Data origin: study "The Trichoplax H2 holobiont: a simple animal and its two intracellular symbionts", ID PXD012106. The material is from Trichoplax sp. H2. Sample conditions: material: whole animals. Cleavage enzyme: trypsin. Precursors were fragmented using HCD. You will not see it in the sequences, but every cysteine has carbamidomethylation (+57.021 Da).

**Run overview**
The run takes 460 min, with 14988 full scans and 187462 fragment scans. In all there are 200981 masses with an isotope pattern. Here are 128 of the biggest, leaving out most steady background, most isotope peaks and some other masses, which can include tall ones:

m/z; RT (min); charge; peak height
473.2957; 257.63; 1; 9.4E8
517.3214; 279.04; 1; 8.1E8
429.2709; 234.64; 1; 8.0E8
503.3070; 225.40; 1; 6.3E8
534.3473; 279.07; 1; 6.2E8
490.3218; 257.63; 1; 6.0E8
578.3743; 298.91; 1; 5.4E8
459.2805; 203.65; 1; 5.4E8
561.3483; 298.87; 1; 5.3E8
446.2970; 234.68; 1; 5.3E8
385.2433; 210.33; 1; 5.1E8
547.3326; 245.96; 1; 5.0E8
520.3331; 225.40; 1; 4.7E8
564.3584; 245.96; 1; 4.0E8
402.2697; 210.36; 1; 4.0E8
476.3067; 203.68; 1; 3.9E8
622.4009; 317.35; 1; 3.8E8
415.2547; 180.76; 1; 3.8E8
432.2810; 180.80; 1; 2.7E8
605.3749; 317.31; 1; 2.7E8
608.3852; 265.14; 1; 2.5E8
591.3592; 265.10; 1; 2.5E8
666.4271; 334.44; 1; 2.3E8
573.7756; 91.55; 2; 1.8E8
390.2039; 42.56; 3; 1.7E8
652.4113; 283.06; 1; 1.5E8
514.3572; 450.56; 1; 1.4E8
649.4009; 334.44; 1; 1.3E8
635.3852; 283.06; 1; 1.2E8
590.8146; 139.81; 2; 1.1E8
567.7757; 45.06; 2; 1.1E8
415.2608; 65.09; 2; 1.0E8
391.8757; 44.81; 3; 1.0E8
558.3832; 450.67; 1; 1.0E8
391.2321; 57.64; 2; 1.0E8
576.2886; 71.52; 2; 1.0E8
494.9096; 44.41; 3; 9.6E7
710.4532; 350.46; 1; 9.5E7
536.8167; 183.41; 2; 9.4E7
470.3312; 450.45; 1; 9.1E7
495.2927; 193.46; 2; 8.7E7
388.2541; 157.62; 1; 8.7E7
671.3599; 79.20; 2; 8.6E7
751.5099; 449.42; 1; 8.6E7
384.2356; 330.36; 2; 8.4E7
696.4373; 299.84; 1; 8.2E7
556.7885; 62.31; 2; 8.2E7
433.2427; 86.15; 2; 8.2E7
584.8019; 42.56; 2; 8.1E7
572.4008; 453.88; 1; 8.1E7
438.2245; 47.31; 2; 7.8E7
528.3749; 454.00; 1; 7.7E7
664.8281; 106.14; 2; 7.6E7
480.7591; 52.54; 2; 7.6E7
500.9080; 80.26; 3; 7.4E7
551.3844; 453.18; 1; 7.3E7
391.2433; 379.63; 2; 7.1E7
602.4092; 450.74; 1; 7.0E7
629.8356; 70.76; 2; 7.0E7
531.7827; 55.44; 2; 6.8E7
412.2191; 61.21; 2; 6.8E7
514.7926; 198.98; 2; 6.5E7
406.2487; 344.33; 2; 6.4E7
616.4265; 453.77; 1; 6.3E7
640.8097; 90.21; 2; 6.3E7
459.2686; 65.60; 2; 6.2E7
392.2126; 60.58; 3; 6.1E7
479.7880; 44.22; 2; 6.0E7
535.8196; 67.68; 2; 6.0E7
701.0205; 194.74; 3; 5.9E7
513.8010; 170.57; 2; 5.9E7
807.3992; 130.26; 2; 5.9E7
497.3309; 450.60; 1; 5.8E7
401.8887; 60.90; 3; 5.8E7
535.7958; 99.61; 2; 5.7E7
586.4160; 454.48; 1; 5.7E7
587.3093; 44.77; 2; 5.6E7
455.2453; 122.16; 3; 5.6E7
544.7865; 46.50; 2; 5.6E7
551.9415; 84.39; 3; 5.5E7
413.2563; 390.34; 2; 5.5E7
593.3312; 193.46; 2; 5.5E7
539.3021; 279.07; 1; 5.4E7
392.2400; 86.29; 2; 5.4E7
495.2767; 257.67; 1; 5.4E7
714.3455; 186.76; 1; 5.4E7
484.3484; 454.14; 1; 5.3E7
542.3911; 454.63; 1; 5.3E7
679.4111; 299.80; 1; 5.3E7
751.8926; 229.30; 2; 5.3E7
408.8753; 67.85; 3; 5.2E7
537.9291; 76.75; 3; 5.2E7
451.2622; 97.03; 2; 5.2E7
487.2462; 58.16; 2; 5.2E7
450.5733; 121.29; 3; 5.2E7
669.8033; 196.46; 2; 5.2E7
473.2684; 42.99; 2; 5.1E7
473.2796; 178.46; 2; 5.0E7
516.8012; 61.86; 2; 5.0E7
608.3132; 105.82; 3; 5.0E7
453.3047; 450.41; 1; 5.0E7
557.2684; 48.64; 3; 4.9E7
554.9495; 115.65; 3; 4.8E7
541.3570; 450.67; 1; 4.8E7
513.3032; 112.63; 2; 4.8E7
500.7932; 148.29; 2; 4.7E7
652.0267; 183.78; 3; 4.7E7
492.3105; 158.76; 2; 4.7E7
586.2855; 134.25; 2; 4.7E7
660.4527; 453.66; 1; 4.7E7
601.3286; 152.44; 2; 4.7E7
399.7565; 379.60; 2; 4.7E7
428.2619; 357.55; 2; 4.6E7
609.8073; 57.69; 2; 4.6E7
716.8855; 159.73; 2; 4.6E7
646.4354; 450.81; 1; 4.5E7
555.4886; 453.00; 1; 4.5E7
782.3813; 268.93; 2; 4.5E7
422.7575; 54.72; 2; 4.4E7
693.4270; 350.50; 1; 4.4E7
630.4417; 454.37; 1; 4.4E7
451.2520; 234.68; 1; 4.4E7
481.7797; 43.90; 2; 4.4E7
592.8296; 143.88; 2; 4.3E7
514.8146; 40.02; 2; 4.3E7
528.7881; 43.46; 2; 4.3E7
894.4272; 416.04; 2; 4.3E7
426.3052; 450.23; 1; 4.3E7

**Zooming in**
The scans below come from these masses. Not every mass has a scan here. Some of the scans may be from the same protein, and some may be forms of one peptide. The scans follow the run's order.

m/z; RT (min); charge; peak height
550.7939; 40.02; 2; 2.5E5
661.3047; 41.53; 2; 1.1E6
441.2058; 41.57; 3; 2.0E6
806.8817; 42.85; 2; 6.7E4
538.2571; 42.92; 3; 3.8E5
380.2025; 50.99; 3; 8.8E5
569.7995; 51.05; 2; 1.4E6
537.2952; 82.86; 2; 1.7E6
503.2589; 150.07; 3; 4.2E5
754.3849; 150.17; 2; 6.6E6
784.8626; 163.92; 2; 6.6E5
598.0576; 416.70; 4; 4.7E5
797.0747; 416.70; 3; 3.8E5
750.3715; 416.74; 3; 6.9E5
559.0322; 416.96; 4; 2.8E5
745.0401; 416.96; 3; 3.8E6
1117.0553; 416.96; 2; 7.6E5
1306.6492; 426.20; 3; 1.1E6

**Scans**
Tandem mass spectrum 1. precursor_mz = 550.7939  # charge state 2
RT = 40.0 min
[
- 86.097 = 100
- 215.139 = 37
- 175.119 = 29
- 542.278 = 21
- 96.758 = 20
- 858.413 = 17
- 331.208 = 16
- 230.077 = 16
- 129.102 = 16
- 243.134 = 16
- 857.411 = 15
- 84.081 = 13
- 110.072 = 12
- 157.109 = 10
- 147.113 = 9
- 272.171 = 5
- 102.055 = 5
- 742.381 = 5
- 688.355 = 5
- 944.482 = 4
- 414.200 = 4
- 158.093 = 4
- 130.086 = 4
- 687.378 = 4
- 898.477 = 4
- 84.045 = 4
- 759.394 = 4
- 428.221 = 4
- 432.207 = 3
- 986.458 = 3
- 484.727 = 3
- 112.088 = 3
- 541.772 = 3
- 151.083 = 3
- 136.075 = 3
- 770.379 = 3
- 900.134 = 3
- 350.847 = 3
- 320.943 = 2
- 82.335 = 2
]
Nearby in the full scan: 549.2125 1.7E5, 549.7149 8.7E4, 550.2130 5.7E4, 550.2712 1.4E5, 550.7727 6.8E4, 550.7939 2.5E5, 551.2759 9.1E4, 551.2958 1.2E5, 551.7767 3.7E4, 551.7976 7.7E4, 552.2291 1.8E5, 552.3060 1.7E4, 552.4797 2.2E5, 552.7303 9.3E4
Explained peaks: 175.119: y1 | 331.208: y3 | 687.378: y6 | 944.482: y8 | 770.379: b6 | 414.200: b7 2+ | 157.109: y1-H2O | 158.093: y1-NH3 | 742.381: a6 | 542.278: precursor-NH3 2+ | 215.139: internal EI-CO | 243.134: internal EI | 84.045: immonium E-H2O | 86.097: immonium L/I | 102.055: immonium E | 112.088: immonium R-NH3
Shortlist:
- RQEINEGVR | confident, 98%
From: EF-hand domain-containing protein (TRIADDRAFT_26114, B3RZU5, Trichoplax adhaerens)

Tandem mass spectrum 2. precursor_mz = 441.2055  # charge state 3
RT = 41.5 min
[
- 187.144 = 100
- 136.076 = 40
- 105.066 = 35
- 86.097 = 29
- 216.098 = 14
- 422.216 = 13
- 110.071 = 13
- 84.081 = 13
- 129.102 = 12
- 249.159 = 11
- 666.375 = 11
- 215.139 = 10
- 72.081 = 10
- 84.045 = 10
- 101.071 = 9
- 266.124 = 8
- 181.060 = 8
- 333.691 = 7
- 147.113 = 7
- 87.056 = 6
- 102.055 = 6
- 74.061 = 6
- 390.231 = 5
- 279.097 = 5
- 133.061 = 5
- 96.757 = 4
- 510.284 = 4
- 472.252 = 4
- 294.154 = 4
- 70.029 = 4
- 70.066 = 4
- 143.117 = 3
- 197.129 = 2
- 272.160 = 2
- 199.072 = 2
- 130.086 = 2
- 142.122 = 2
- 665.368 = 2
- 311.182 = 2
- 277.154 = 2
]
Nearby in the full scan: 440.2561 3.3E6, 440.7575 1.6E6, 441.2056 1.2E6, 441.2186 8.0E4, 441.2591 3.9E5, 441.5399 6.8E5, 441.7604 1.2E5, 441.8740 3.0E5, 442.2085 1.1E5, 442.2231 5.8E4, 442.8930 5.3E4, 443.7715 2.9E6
Explained peaks: 147.113: y1 | 74.061: y1 2+ | 472.252: y4 | 216.098: b2 | 129.102: y1-H2O | 130.086: y1-NH3 | 199.072: b2-NH3 | 84.045: immonium E-H2O | 84.081: immonium K-NH3 | 86.097: immonium L/I | 87.056: immonium N | 101.071: immonium Q | 102.055: immonium E | 110.071: immonium H | 136.076: immonium Y
Shortlist:
- SQLYDENSTHK | fairly confident, 90%
From: Proteasome subunit alpha type (TRIADDRAFT_38289, B3S8J6, Trichoplax adhaerens)

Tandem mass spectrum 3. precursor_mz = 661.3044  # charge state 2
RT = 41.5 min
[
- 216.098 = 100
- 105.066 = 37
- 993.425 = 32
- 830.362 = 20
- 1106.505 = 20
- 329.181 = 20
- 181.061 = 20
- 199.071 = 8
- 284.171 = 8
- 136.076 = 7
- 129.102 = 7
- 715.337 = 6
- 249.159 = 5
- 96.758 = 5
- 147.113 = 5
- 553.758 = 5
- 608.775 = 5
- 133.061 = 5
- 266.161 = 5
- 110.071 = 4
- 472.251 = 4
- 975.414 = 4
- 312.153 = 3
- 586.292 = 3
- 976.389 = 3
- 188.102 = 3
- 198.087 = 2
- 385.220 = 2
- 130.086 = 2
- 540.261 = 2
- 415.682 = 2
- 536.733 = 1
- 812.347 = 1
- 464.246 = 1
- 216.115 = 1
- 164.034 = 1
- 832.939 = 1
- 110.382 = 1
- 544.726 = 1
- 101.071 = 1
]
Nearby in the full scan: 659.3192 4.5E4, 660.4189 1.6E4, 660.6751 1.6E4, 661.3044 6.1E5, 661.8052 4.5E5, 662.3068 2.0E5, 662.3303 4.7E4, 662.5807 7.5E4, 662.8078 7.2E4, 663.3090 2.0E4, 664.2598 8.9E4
Same neutral mass as scan 2, in a different charge state and at about the same time. Recurring here: scan 2's b2, y1 and y4.
Explained peaks: 147.113: y1 | 284.171: y2 | 385.220: y3 | 472.251: y4 | 586.292: y5 | 715.337: y6 | 830.362: y7 | 415.682: y7 2+ | 993.425: y8 | 1106.505: y9 | 553.758: y9 2+ | 216.098: b2 | 329.181: b3 | 129.102: y1-H2O | 130.086: y1-NH3 | 266.161: y2-H2O | 812.347: y7-H2O | 975.414: y8-H2O | 198.087: b2-H2O | 199.071: b2-NH3 | 312.153: b3-NH3 | 188.102: a2 | 101.071: immonium Q | 110.071: immonium H | 136.076: immonium Y
Shortlist:
- SQLYDENSTHK | confident, 99%
From: Proteasome subunit alpha type (TRIADDRAFT_38289, B3S8J6, Trichoplax adhaerens)

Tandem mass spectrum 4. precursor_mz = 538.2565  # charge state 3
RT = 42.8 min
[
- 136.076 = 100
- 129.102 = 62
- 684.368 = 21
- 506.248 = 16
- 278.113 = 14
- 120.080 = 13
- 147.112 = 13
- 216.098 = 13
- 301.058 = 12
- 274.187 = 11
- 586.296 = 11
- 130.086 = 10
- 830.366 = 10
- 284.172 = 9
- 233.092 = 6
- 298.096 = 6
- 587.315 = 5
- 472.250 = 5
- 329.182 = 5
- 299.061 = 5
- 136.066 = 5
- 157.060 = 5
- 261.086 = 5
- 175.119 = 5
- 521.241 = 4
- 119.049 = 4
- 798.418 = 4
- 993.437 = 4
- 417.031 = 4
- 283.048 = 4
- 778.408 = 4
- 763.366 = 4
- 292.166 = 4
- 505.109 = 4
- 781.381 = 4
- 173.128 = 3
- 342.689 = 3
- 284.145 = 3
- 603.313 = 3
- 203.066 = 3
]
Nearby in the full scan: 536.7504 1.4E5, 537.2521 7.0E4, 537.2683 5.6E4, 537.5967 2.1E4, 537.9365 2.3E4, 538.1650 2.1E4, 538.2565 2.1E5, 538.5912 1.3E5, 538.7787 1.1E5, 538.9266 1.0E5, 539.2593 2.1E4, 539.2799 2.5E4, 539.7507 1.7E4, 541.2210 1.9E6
Compared with scan 3, this peptide measures about 291.15 Da heavier. Recurring here: that scan's y1, y2, y4, y5, y7 and y8.
Explained peaks: 147.112: y1 | 284.172: y2 | 472.250: y4 | 586.296: y5 | 830.366: y7 | 993.437: y8 | 292.166: b2 | 129.102: y1-H2O | 130.086: y1-NH3 | 603.313: b5-NH3 | 329.182: internal SQL | 136.076: immonium Y
Shortlist:
- YKSQLYDENSTHK | confident, 99%
From: Proteasome subunit alpha type (TRIADDRAFT_38289, B3S8J6, Trichoplax adhaerens)

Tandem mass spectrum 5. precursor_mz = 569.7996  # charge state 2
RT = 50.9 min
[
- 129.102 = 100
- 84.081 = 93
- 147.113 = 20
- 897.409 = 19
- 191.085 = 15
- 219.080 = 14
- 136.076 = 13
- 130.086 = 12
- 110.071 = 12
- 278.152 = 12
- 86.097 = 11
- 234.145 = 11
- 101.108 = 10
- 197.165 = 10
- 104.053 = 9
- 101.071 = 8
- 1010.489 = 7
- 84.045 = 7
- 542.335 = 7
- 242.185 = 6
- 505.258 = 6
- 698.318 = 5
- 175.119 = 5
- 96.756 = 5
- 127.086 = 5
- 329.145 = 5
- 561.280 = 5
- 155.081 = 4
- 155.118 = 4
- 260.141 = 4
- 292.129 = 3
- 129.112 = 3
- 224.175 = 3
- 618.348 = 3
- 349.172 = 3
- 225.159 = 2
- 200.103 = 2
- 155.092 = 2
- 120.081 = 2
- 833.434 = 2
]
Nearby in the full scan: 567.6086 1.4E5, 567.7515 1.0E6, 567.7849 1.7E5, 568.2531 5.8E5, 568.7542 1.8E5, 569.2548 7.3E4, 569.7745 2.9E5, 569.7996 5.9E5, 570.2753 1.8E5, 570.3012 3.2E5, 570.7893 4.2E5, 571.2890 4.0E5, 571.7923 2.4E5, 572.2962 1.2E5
Explained peaks: 147.113: y1 | 278.152: y2 | 698.318: y5 | 897.409: y7 | 1010.489: y8 | 242.185: b2 | 129.102: y1-H2O | 130.086: y1-NH3 | 260.141: y2-H2O | 224.175: b2-H2O | 225.159: b2-NH3 | 101.108: a1 | 561.280: precursor-NH3 2+ | 329.145: internal AQE | 84.045: immonium E-H2O | 84.081: immonium K-NH3 | 86.097: immonium L/I | 101.071: immonium Q | 104.053: immonium M | 136.076: immonium Y
Shortlist:
- KLAQEYQMK | confident, 99%
From: Proteasome subunit alpha type (TRIADDRAFT_38289, B3S8J6, Trichoplax adhaerens)
Probable co-eluting peptide: M(+15.99)ASSQLGVDSK (2+), giving 219.080: b2 | 234.145: y2 | 349.172: y3 | 505.258: y5 | 618.348: y6 | 833.434: y8

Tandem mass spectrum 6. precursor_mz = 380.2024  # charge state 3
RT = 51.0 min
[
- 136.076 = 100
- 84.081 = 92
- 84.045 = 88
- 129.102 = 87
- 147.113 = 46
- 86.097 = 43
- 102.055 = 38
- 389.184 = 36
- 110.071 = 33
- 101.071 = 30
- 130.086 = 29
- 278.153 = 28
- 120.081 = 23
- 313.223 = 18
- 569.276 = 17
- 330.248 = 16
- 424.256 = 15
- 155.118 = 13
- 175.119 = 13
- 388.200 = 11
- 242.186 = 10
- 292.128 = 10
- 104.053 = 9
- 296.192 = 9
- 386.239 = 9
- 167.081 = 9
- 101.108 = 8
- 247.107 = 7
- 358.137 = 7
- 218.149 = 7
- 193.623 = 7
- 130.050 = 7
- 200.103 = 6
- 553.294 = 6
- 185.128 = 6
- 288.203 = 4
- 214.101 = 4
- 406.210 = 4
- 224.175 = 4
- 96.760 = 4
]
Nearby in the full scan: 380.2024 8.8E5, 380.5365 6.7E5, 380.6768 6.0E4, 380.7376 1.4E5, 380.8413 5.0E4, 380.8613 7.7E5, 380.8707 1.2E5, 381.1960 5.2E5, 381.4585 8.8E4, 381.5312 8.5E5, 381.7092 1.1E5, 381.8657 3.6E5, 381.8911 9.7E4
The same neutral mass as scan 5, at another charge and at about the same time. Shared peaks include scan 5's b2, y1 and y2.
Explained peaks: 147.113: y1 | 278.153: y2 | 406.210: y3 | 569.276: y4 | 242.186: b2 | 313.223: b3 | 129.102: y1-H2O | 130.086: y1-NH3 | 388.200: y3-H2O | 389.184: y3-NH3 | 224.175: b2-H2O | 424.256: b4-NH3 | 553.294: b5-NH3 | 101.108: a1 | 185.128: internal LA | 200.103: internal AQ | 292.128: internal YQ | 84.045: immonium E-H2O | 84.081: immonium K-NH3 | 86.097: immonium L/I | 101.071: immonium Q | 102.055: immonium E | 104.053: immonium M | 136.076: immonium Y
Shortlist:
- KLAQEYQMK | confident, 99%
From: Proteasome subunit alpha type (TRIADDRAFT_38289, B3S8J6, Trichoplax adhaerens)

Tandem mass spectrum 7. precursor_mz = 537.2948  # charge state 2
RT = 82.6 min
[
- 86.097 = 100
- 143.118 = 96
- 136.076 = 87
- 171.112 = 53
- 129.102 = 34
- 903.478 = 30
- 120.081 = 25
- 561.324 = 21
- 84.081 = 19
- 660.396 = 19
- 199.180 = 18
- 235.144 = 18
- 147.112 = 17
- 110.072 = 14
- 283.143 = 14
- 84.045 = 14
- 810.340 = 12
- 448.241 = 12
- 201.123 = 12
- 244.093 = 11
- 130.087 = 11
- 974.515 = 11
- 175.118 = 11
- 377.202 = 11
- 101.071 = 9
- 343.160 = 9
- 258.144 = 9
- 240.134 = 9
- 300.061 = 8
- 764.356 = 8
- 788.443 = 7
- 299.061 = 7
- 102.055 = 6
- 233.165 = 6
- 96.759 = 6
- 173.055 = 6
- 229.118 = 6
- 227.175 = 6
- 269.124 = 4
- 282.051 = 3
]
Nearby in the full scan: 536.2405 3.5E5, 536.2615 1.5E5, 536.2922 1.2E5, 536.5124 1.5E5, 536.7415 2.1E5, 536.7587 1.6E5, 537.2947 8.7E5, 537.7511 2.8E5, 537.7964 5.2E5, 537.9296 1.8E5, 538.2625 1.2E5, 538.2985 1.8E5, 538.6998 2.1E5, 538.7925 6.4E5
Explained peaks: 147.112: y1 | 377.202: y3 | 448.241: y4 | 561.324: y5 | 660.396: y6 | 788.443: y8 | 903.478: y9 | 974.515: y10 | 171.112: b2 | 343.160: b4 | 129.102: y1-H2O | 130.087: y1-NH3 | 143.118: a2 | 258.144: a3 | 173.055: internal N(+0.98)G | 244.093: internal AN(+0.98)G | 84.045: immonium E-H2O | 84.081: immonium K-NH3 | 86.097: immonium L/I | 102.055: immonium E
Shortlist:
- VAN(+0.98)GAVLATEK | confident, 99%
From: Proteasome subunit alpha type (TRIADDRAFT_38289, B3S8J6, Trichoplax adhaerens)

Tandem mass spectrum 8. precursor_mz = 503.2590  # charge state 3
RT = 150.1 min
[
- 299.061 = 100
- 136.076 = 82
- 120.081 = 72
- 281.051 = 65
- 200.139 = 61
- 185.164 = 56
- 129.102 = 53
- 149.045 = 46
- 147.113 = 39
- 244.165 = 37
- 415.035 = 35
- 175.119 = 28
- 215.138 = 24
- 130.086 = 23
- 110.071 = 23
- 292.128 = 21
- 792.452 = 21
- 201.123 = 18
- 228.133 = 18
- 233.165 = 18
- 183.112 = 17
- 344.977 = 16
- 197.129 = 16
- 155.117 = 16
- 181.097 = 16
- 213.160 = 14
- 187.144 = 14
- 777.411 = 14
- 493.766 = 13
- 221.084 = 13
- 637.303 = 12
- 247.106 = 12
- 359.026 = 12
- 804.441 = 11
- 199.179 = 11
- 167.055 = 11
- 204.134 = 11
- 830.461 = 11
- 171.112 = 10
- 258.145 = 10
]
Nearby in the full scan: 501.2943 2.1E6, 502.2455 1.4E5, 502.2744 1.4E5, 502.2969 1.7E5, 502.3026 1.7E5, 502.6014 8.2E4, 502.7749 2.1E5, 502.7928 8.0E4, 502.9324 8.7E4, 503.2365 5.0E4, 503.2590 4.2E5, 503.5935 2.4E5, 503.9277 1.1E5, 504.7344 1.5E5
Explained peaks: 147.113: y1 | 804.441: y7 | 292.128: b2 | 129.102: y1-H2O | 130.086: y1-NH3 | 258.145: y2-H2O | 136.076: immonium Y
Shortlist:
- YQDSIPTSQLVEK | fairly confident, 90%
From: Proteasome subunit alpha type (TRIADDRAFT_38289, B3S8J6, Trichoplax adhaerens)

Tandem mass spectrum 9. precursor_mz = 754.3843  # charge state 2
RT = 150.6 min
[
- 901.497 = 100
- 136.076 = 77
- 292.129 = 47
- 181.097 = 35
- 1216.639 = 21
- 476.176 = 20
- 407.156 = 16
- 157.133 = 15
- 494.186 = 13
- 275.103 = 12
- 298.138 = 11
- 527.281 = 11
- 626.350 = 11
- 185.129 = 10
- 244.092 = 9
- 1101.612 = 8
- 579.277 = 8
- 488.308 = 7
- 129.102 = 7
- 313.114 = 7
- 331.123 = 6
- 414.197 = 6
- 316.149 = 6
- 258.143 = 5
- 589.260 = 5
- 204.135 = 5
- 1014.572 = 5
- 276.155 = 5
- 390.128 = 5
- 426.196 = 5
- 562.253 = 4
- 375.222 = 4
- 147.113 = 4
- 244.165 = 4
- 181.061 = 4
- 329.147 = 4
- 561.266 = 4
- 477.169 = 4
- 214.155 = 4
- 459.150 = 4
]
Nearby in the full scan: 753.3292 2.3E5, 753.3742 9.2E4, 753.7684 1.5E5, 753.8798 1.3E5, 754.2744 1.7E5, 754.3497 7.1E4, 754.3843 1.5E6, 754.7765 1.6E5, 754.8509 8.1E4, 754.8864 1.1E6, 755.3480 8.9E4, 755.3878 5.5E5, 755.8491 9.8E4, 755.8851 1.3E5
Explained peaks: 147.113: y1 | 276.155: y2 | 375.222: y3 | 488.308: y4 | 901.497: y8 | 1014.572: y9 | 1101.612: y10 | 1216.639: y11 | 292.129: b2 | 407.156: b3 | 494.186: b4 | 129.102: y1-H2O | 258.143: y2-H2O | 275.103: b2-NH3 | 390.128: b3-NH3 | 476.176: b4-H2O | 589.260: b5-H2O | 244.092: internal QD | 298.138: internal DSI-H2O | 313.114: internal QDS-H2O | 316.149: internal DSI | 331.123: internal QDS | 414.197: internal PTSQ | 527.281: internal PTSQL | 626.350: internal PTSQLV | 136.076: immonium Y
Shortlist:
- YQDSIPTSQLVEK | confident, 99%
From: Proteasome subunit alpha type (TRIADDRAFT_38289, B3S8J6, Trichoplax adhaerens)

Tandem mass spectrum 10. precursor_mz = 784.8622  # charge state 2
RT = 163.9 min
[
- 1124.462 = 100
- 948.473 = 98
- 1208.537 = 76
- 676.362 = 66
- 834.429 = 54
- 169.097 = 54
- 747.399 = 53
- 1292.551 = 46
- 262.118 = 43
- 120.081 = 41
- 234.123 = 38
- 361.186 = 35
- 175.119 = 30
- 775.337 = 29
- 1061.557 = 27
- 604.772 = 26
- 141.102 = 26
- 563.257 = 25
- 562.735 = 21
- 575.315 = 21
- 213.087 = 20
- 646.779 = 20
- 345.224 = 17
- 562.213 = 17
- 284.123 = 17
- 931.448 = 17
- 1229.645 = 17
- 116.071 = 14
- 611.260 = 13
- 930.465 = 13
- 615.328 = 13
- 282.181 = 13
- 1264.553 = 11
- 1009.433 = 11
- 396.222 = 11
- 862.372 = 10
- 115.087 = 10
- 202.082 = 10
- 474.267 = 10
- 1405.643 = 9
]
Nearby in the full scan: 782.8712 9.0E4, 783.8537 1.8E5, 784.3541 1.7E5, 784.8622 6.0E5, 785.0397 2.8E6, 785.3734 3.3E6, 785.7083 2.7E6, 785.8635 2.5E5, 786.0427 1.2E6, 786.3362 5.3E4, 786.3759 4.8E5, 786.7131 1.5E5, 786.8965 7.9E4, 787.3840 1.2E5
Explained peaks: 175.119: y1 | 1208.537: y10 | 604.772: y10 2+ | 262.118: b2 | 361.186: b3 | 234.123: a2 | 120.081: immonium F
Shortlist:
- NFVPESCCITVSR | fairly confident, 90%
From: Tetraspanin (TRIADDRAFT_59701, B3S672, Trichoplax adhaerens)
Probable co-eluting peptide: YRNEPDSFDPAINSATTEAVR (3+), giving 345.224: y3 | 474.267: y4 | 563.257: b4 | 575.315: y5 | 676.362: y6 | 747.399: y7 | 775.337: b6 | 834.429: y8 | 862.372: b7 | 948.473: y9 | 1009.433: b8 | 1061.557: y10 | 1124.462: b9 | 1229.645: y12 | 1292.551: b11 | 1405.643: b12

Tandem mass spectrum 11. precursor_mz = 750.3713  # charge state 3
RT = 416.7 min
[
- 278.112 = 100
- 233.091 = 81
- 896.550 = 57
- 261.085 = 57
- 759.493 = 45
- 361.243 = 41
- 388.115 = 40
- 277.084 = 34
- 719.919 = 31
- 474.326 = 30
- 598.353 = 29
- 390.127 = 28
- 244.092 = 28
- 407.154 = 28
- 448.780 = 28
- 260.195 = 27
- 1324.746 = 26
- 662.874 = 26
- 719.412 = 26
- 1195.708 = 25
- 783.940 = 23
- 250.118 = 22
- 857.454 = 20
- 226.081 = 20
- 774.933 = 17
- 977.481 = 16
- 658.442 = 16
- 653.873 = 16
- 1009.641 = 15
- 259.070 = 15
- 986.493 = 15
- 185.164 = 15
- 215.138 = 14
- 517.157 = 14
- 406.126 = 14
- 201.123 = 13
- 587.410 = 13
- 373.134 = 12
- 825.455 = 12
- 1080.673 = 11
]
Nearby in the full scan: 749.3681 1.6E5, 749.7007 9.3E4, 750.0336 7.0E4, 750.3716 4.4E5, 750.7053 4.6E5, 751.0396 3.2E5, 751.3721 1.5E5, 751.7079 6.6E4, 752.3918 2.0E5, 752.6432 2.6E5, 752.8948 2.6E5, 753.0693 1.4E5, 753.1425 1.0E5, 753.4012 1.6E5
Explained peaks: 260.195: y2 | 361.243: y3 | 474.326: y4 | 587.410: y5 | 658.442: y6 | 759.493: y7 | 896.550: y8 | 448.780: y8 2+ | 1009.641: y9 | 1080.673: y10 | 1195.708: y11 | 598.353: y11 2+ | 1324.746: y12 | 662.874: y12 2+ | 719.412: y13 2+ | 783.940: y14 2+ | 857.454: y15 2+ | 986.493: y17 2+ | 278.112: b2 | 407.154: b3 | 653.873: y12-H2O 2+ | 774.933: y14-H2O 2+ | 825.455: y15-CH4SO 2+ | 261.085: b2-NH3 | 390.127: b3-NH3 | 250.118: a2 | 215.138: internal LT | 226.081: internal NE-H2O | 244.092: internal NE | 277.084: internal EM(+15.99) | 373.134: internal NEE | 388.115: internal EEM(+15.99)-H2O | 406.126: internal EEM(+15.99) | 719.919: y13 2+ iso1
Shortlist:
- YNEEM(+15.99)ELEDAIHTAILTLK | confident, 99%
From: Proteasome subunit alpha type (TRIADDRAFT_38289, B3S8J6, Trichoplax adhaerens)

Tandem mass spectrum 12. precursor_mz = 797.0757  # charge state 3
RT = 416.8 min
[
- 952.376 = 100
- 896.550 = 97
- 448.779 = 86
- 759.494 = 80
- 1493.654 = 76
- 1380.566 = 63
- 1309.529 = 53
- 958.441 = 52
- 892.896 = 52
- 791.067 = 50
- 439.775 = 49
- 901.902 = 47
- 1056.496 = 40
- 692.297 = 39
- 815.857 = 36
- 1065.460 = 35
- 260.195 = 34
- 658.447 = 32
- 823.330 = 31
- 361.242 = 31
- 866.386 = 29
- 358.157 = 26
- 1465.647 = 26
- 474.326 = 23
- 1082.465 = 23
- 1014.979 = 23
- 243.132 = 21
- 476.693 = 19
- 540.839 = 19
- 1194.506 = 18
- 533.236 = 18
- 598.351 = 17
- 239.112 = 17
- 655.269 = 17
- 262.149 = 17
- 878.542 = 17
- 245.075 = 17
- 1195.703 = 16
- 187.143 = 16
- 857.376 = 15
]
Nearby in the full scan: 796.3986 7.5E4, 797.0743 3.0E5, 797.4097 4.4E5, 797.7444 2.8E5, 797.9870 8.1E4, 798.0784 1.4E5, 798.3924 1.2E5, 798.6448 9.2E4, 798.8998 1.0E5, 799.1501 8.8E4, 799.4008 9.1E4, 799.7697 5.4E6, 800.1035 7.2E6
Compared with scan 11, the neutral mass is about 140.11 Da heavier. Recurring here: scan 11's y3, y4, y6, y7, y8, y8 2+, y11 and y11 2+.
Explained peaks: 260.195: y2 | 361.242: y3 | 474.326: y4 | 658.447: y6 | 759.494: y7 | 896.550: y8 | 448.779: y8 2+ | 540.839: y10 2+ | 1195.703: y11 | 598.351: y11 2+ | 692.297: b5 | 823.330: b6 | 952.376: b7 | 476.693: b7 2+ | 1065.460: b8 | 533.236: b8 2+ | 1194.506: b9 | 1309.529: b10 | 655.269: b10 2+ | 1380.566: b11 | 1493.654: b12 | 815.857: b13 2+ | 866.386: b14 2+ | 901.902: b15 2+ | 958.441: b16 2+ | 1014.979: b17 2+ | 878.542: y8-H2O | 439.775: y8-H2O 2+ | 857.376: b14-H2O 2+ | 892.896: b15-H2O 2+ | 1056.496: b18-H2O 2+ | 1465.647: a12 | 791.067: precursor-H2O 3+ | 239.112: internal HT | 243.132: internal EL | 245.075: internal ED | 358.157: internal LED
Shortlist:
- RYNEEMELEDAIHTAILTLK | confident, 99%
From: Proteasome subunit alpha type (TRIADDRAFT_38289, B3S8J6, Trichoplax adhaerens)

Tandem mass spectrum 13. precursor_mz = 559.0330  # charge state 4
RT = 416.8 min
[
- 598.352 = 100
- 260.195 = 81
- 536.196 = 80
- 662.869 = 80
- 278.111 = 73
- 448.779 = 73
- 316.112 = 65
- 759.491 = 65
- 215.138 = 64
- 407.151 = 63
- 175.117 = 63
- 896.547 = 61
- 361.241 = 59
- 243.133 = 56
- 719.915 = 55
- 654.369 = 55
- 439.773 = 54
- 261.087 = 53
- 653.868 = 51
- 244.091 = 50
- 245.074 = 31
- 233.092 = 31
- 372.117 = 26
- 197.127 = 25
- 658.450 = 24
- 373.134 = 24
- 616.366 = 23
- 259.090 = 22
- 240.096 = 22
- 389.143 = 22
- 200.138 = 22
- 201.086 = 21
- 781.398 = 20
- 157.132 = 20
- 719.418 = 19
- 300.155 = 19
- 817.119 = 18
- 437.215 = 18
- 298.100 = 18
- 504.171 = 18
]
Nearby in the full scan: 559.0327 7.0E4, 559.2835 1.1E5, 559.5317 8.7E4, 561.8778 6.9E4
Against scan 11, the neutral mass is about 15.99 Da lighter. Recurring here: scan 11's y3, y6, y7, y8, y8 2+, y11 2+, y12 2+ and y13 2+.
Explained peaks: 260.195: y2 | 361.241: y3 | 658.450: y6 | 759.491: y7 | 896.547: y8 | 448.779: y8 2+ | 598.352: y11 2+ | 662.869: y12 2+ | 719.418: y13 2+ | 278.111: b2 | 407.151: b3 | 536.196: b4 | 439.773: y8-H2O 2+ | 653.868: y12-H2O 2+ | 654.369: y12-NH3 2+ | 261.087: b2-NH3 | 389.143: b3-H2O | 197.127: internal LT-H2O | 215.138: internal LT | 243.133: internal EL | 244.091: internal NE | 245.074: internal ED | 259.090: internal EE | 298.100: internal EDA-H2O | 300.155: internal DAI | 316.112: internal EDA | 373.134: internal NEE | 437.215: internal DAIH | 504.171: internal NEEM
Shortlist:
- YNEEMELEDAIHTAILTLK | confident, 99%
From: Proteasome subunit alpha type (TRIADDRAFT_38289, B3S8J6, Trichoplax adhaerens)

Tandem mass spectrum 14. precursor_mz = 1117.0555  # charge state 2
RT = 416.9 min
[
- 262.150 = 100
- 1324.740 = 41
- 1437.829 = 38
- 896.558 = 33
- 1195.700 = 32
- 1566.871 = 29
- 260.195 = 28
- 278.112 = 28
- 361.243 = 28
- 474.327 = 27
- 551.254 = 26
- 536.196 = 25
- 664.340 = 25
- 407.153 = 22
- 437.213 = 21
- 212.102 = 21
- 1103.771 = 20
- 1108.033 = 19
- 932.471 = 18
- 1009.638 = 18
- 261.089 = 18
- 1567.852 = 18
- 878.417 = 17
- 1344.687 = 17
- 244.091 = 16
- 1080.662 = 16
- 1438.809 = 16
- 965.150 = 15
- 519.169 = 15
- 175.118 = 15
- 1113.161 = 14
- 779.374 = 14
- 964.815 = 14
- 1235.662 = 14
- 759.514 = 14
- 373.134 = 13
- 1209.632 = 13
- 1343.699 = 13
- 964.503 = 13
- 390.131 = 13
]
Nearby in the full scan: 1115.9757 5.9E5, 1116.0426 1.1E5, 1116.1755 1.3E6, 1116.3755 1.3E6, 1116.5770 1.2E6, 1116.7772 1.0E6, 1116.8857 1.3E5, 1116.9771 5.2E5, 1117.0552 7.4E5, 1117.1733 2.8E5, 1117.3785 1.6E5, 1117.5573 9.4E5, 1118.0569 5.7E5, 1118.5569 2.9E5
Same neutral mass as scan 13, in a different charge state and at about the same time. Recurring here: scan 13's b2, b3, b4, y2, y3 and y8.
Explained peaks: 260.195: y2 | 361.243: y3 | 474.327: y4 | 896.558: y8 | 1009.638: y9 | 1080.662: y10 | 1195.700: y11 | 1324.740: y12 | 1437.829: y13 | 1566.871: y14 | 278.112: b2 | 407.153: b3 | 536.196: b4 | 261.089: b2-NH3 | 390.131: b3-NH3 | 519.169: b4-NH3 | 244.091: internal NE | 373.134: internal NEE | 437.213: internal DAIH
Shortlist:
- YNEEMELEDAIHTAILTLK | confident, 99%
From: Proteasome subunit alpha type (TRIADDRAFT_38289, B3S8J6, Trichoplax adhaerens)

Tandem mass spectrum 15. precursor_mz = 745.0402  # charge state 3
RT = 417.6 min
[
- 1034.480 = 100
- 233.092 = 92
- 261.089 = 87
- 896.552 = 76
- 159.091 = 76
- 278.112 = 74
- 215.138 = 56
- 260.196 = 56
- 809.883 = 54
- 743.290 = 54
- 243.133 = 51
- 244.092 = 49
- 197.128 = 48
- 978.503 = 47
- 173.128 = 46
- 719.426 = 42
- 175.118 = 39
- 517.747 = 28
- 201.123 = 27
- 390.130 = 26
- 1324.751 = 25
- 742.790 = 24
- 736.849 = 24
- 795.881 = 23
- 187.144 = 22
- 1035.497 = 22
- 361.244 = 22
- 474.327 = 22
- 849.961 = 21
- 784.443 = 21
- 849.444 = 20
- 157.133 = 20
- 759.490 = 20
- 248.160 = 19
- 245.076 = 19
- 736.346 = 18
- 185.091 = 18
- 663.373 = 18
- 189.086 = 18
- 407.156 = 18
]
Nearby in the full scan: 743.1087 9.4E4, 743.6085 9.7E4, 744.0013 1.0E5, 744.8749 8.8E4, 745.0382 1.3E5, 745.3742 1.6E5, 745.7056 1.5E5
The same neutral mass as scan 14, in a different charge state. Shared peaks include scan 14's b2, b3, y2, y3, y4, y8 and y12.
Explained peaks: 260.196: y2 | 361.244: y3 | 474.327: y4 | 759.490: y7 | 896.552: y8 | 1324.751: y12 | 719.426: y13 2+ | 978.503: y17 2+ | 278.112: b2 | 407.156: b3 | 261.089: b2-NH3 | 390.130: b3-NH3 | 1035.497: b18-NH3 2+
Shortlist:
- YNEEMELEDAIHTAILTLK | confident, 99%
From: Proteasome subunit alpha type (TRIADDRAFT_38289, B3S8J6, Trichoplax adhaerens)

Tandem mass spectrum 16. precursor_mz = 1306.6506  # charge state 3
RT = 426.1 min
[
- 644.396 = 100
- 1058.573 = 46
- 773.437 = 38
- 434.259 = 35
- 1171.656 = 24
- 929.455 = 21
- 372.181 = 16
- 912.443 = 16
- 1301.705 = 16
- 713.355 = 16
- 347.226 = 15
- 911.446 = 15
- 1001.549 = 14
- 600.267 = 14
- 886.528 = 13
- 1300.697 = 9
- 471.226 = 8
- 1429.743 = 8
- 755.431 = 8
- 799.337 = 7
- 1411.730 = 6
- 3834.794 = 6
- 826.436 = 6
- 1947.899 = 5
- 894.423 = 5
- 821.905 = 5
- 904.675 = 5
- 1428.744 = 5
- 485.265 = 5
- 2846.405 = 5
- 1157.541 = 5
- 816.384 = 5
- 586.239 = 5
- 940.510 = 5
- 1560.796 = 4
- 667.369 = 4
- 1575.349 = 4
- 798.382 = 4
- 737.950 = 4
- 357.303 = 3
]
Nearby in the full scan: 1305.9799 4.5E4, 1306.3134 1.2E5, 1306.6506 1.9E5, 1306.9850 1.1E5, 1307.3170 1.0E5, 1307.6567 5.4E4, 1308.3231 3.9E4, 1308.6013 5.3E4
Explained peaks: -
Shortlist: unknown

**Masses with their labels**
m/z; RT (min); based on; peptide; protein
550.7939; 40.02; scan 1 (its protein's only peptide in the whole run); RQEINEGVR; EF-hand domain-containing protein (B3RZU5) (rests on one peptide)
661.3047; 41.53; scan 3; SQLYDENSTHK; Proteasome subunit alpha type (B3S8J6)
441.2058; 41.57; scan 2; SQLYDENSTHK; Proteasome subunit alpha type (B3S8J6)
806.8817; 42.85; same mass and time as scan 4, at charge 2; YKSQLYDENSTHK; Proteasome subunit alpha type (B3S8J6)
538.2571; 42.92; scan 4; YKSQLYDENSTHK; Proteasome subunit alpha type (B3S8J6)
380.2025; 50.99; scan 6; KLAQEYQMK; Proteasome subunit alpha type (B3S8J6)
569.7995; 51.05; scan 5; KLAQEYQMK; Proteasome subunit alpha type (B3S8J6)
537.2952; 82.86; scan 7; VAN(+0.98)GAVLATEK; Proteasome subunit alpha type (B3S8J6)
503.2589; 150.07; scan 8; YQDSIPTSQLVEK; Proteasome subunit alpha type (B3S8J6)
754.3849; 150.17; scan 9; YQDSIPTSQLVEK; Proteasome subunit alpha type (B3S8J6)
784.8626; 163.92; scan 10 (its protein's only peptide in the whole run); NFVPESCCITVSR; Tetraspanin (B3S672) (rests on one peptide)
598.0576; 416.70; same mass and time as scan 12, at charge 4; RYNEEMELEDAIHTAILTLK; Proteasome subunit alpha type (B3S8J6)
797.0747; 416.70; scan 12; RYNEEMELEDAIHTAILTLK; Proteasome subunit alpha type (B3S8J6)
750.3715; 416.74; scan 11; YNEEM(+15.99)ELEDAIHTAILTLK; Proteasome subunit alpha type (B3S8J6)
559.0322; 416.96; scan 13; YNEEMELEDAIHTAILTLK; Proteasome subunit alpha type (B3S8J6)
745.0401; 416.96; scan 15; YNEEMELEDAIHTAILTLK; Proteasome subunit alpha type (B3S8J6)
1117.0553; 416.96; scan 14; YNEEMELEDAIHTAILTLK; Proteasome subunit alpha type (B3S8J6)
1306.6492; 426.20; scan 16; unassigned; -

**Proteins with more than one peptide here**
- Scans 2, 3, 4, 5, 6, 7, 8, 9, 11, 12, 13, 14 and 15: 7 peptides of Proteasome subunit alpha type (TRIADDRAFT_38289, B3S8J6, Trichoplax adhaerens). These scans cover residues 39-49, 51-63, 91-112 and 176-195 of its 232 residues.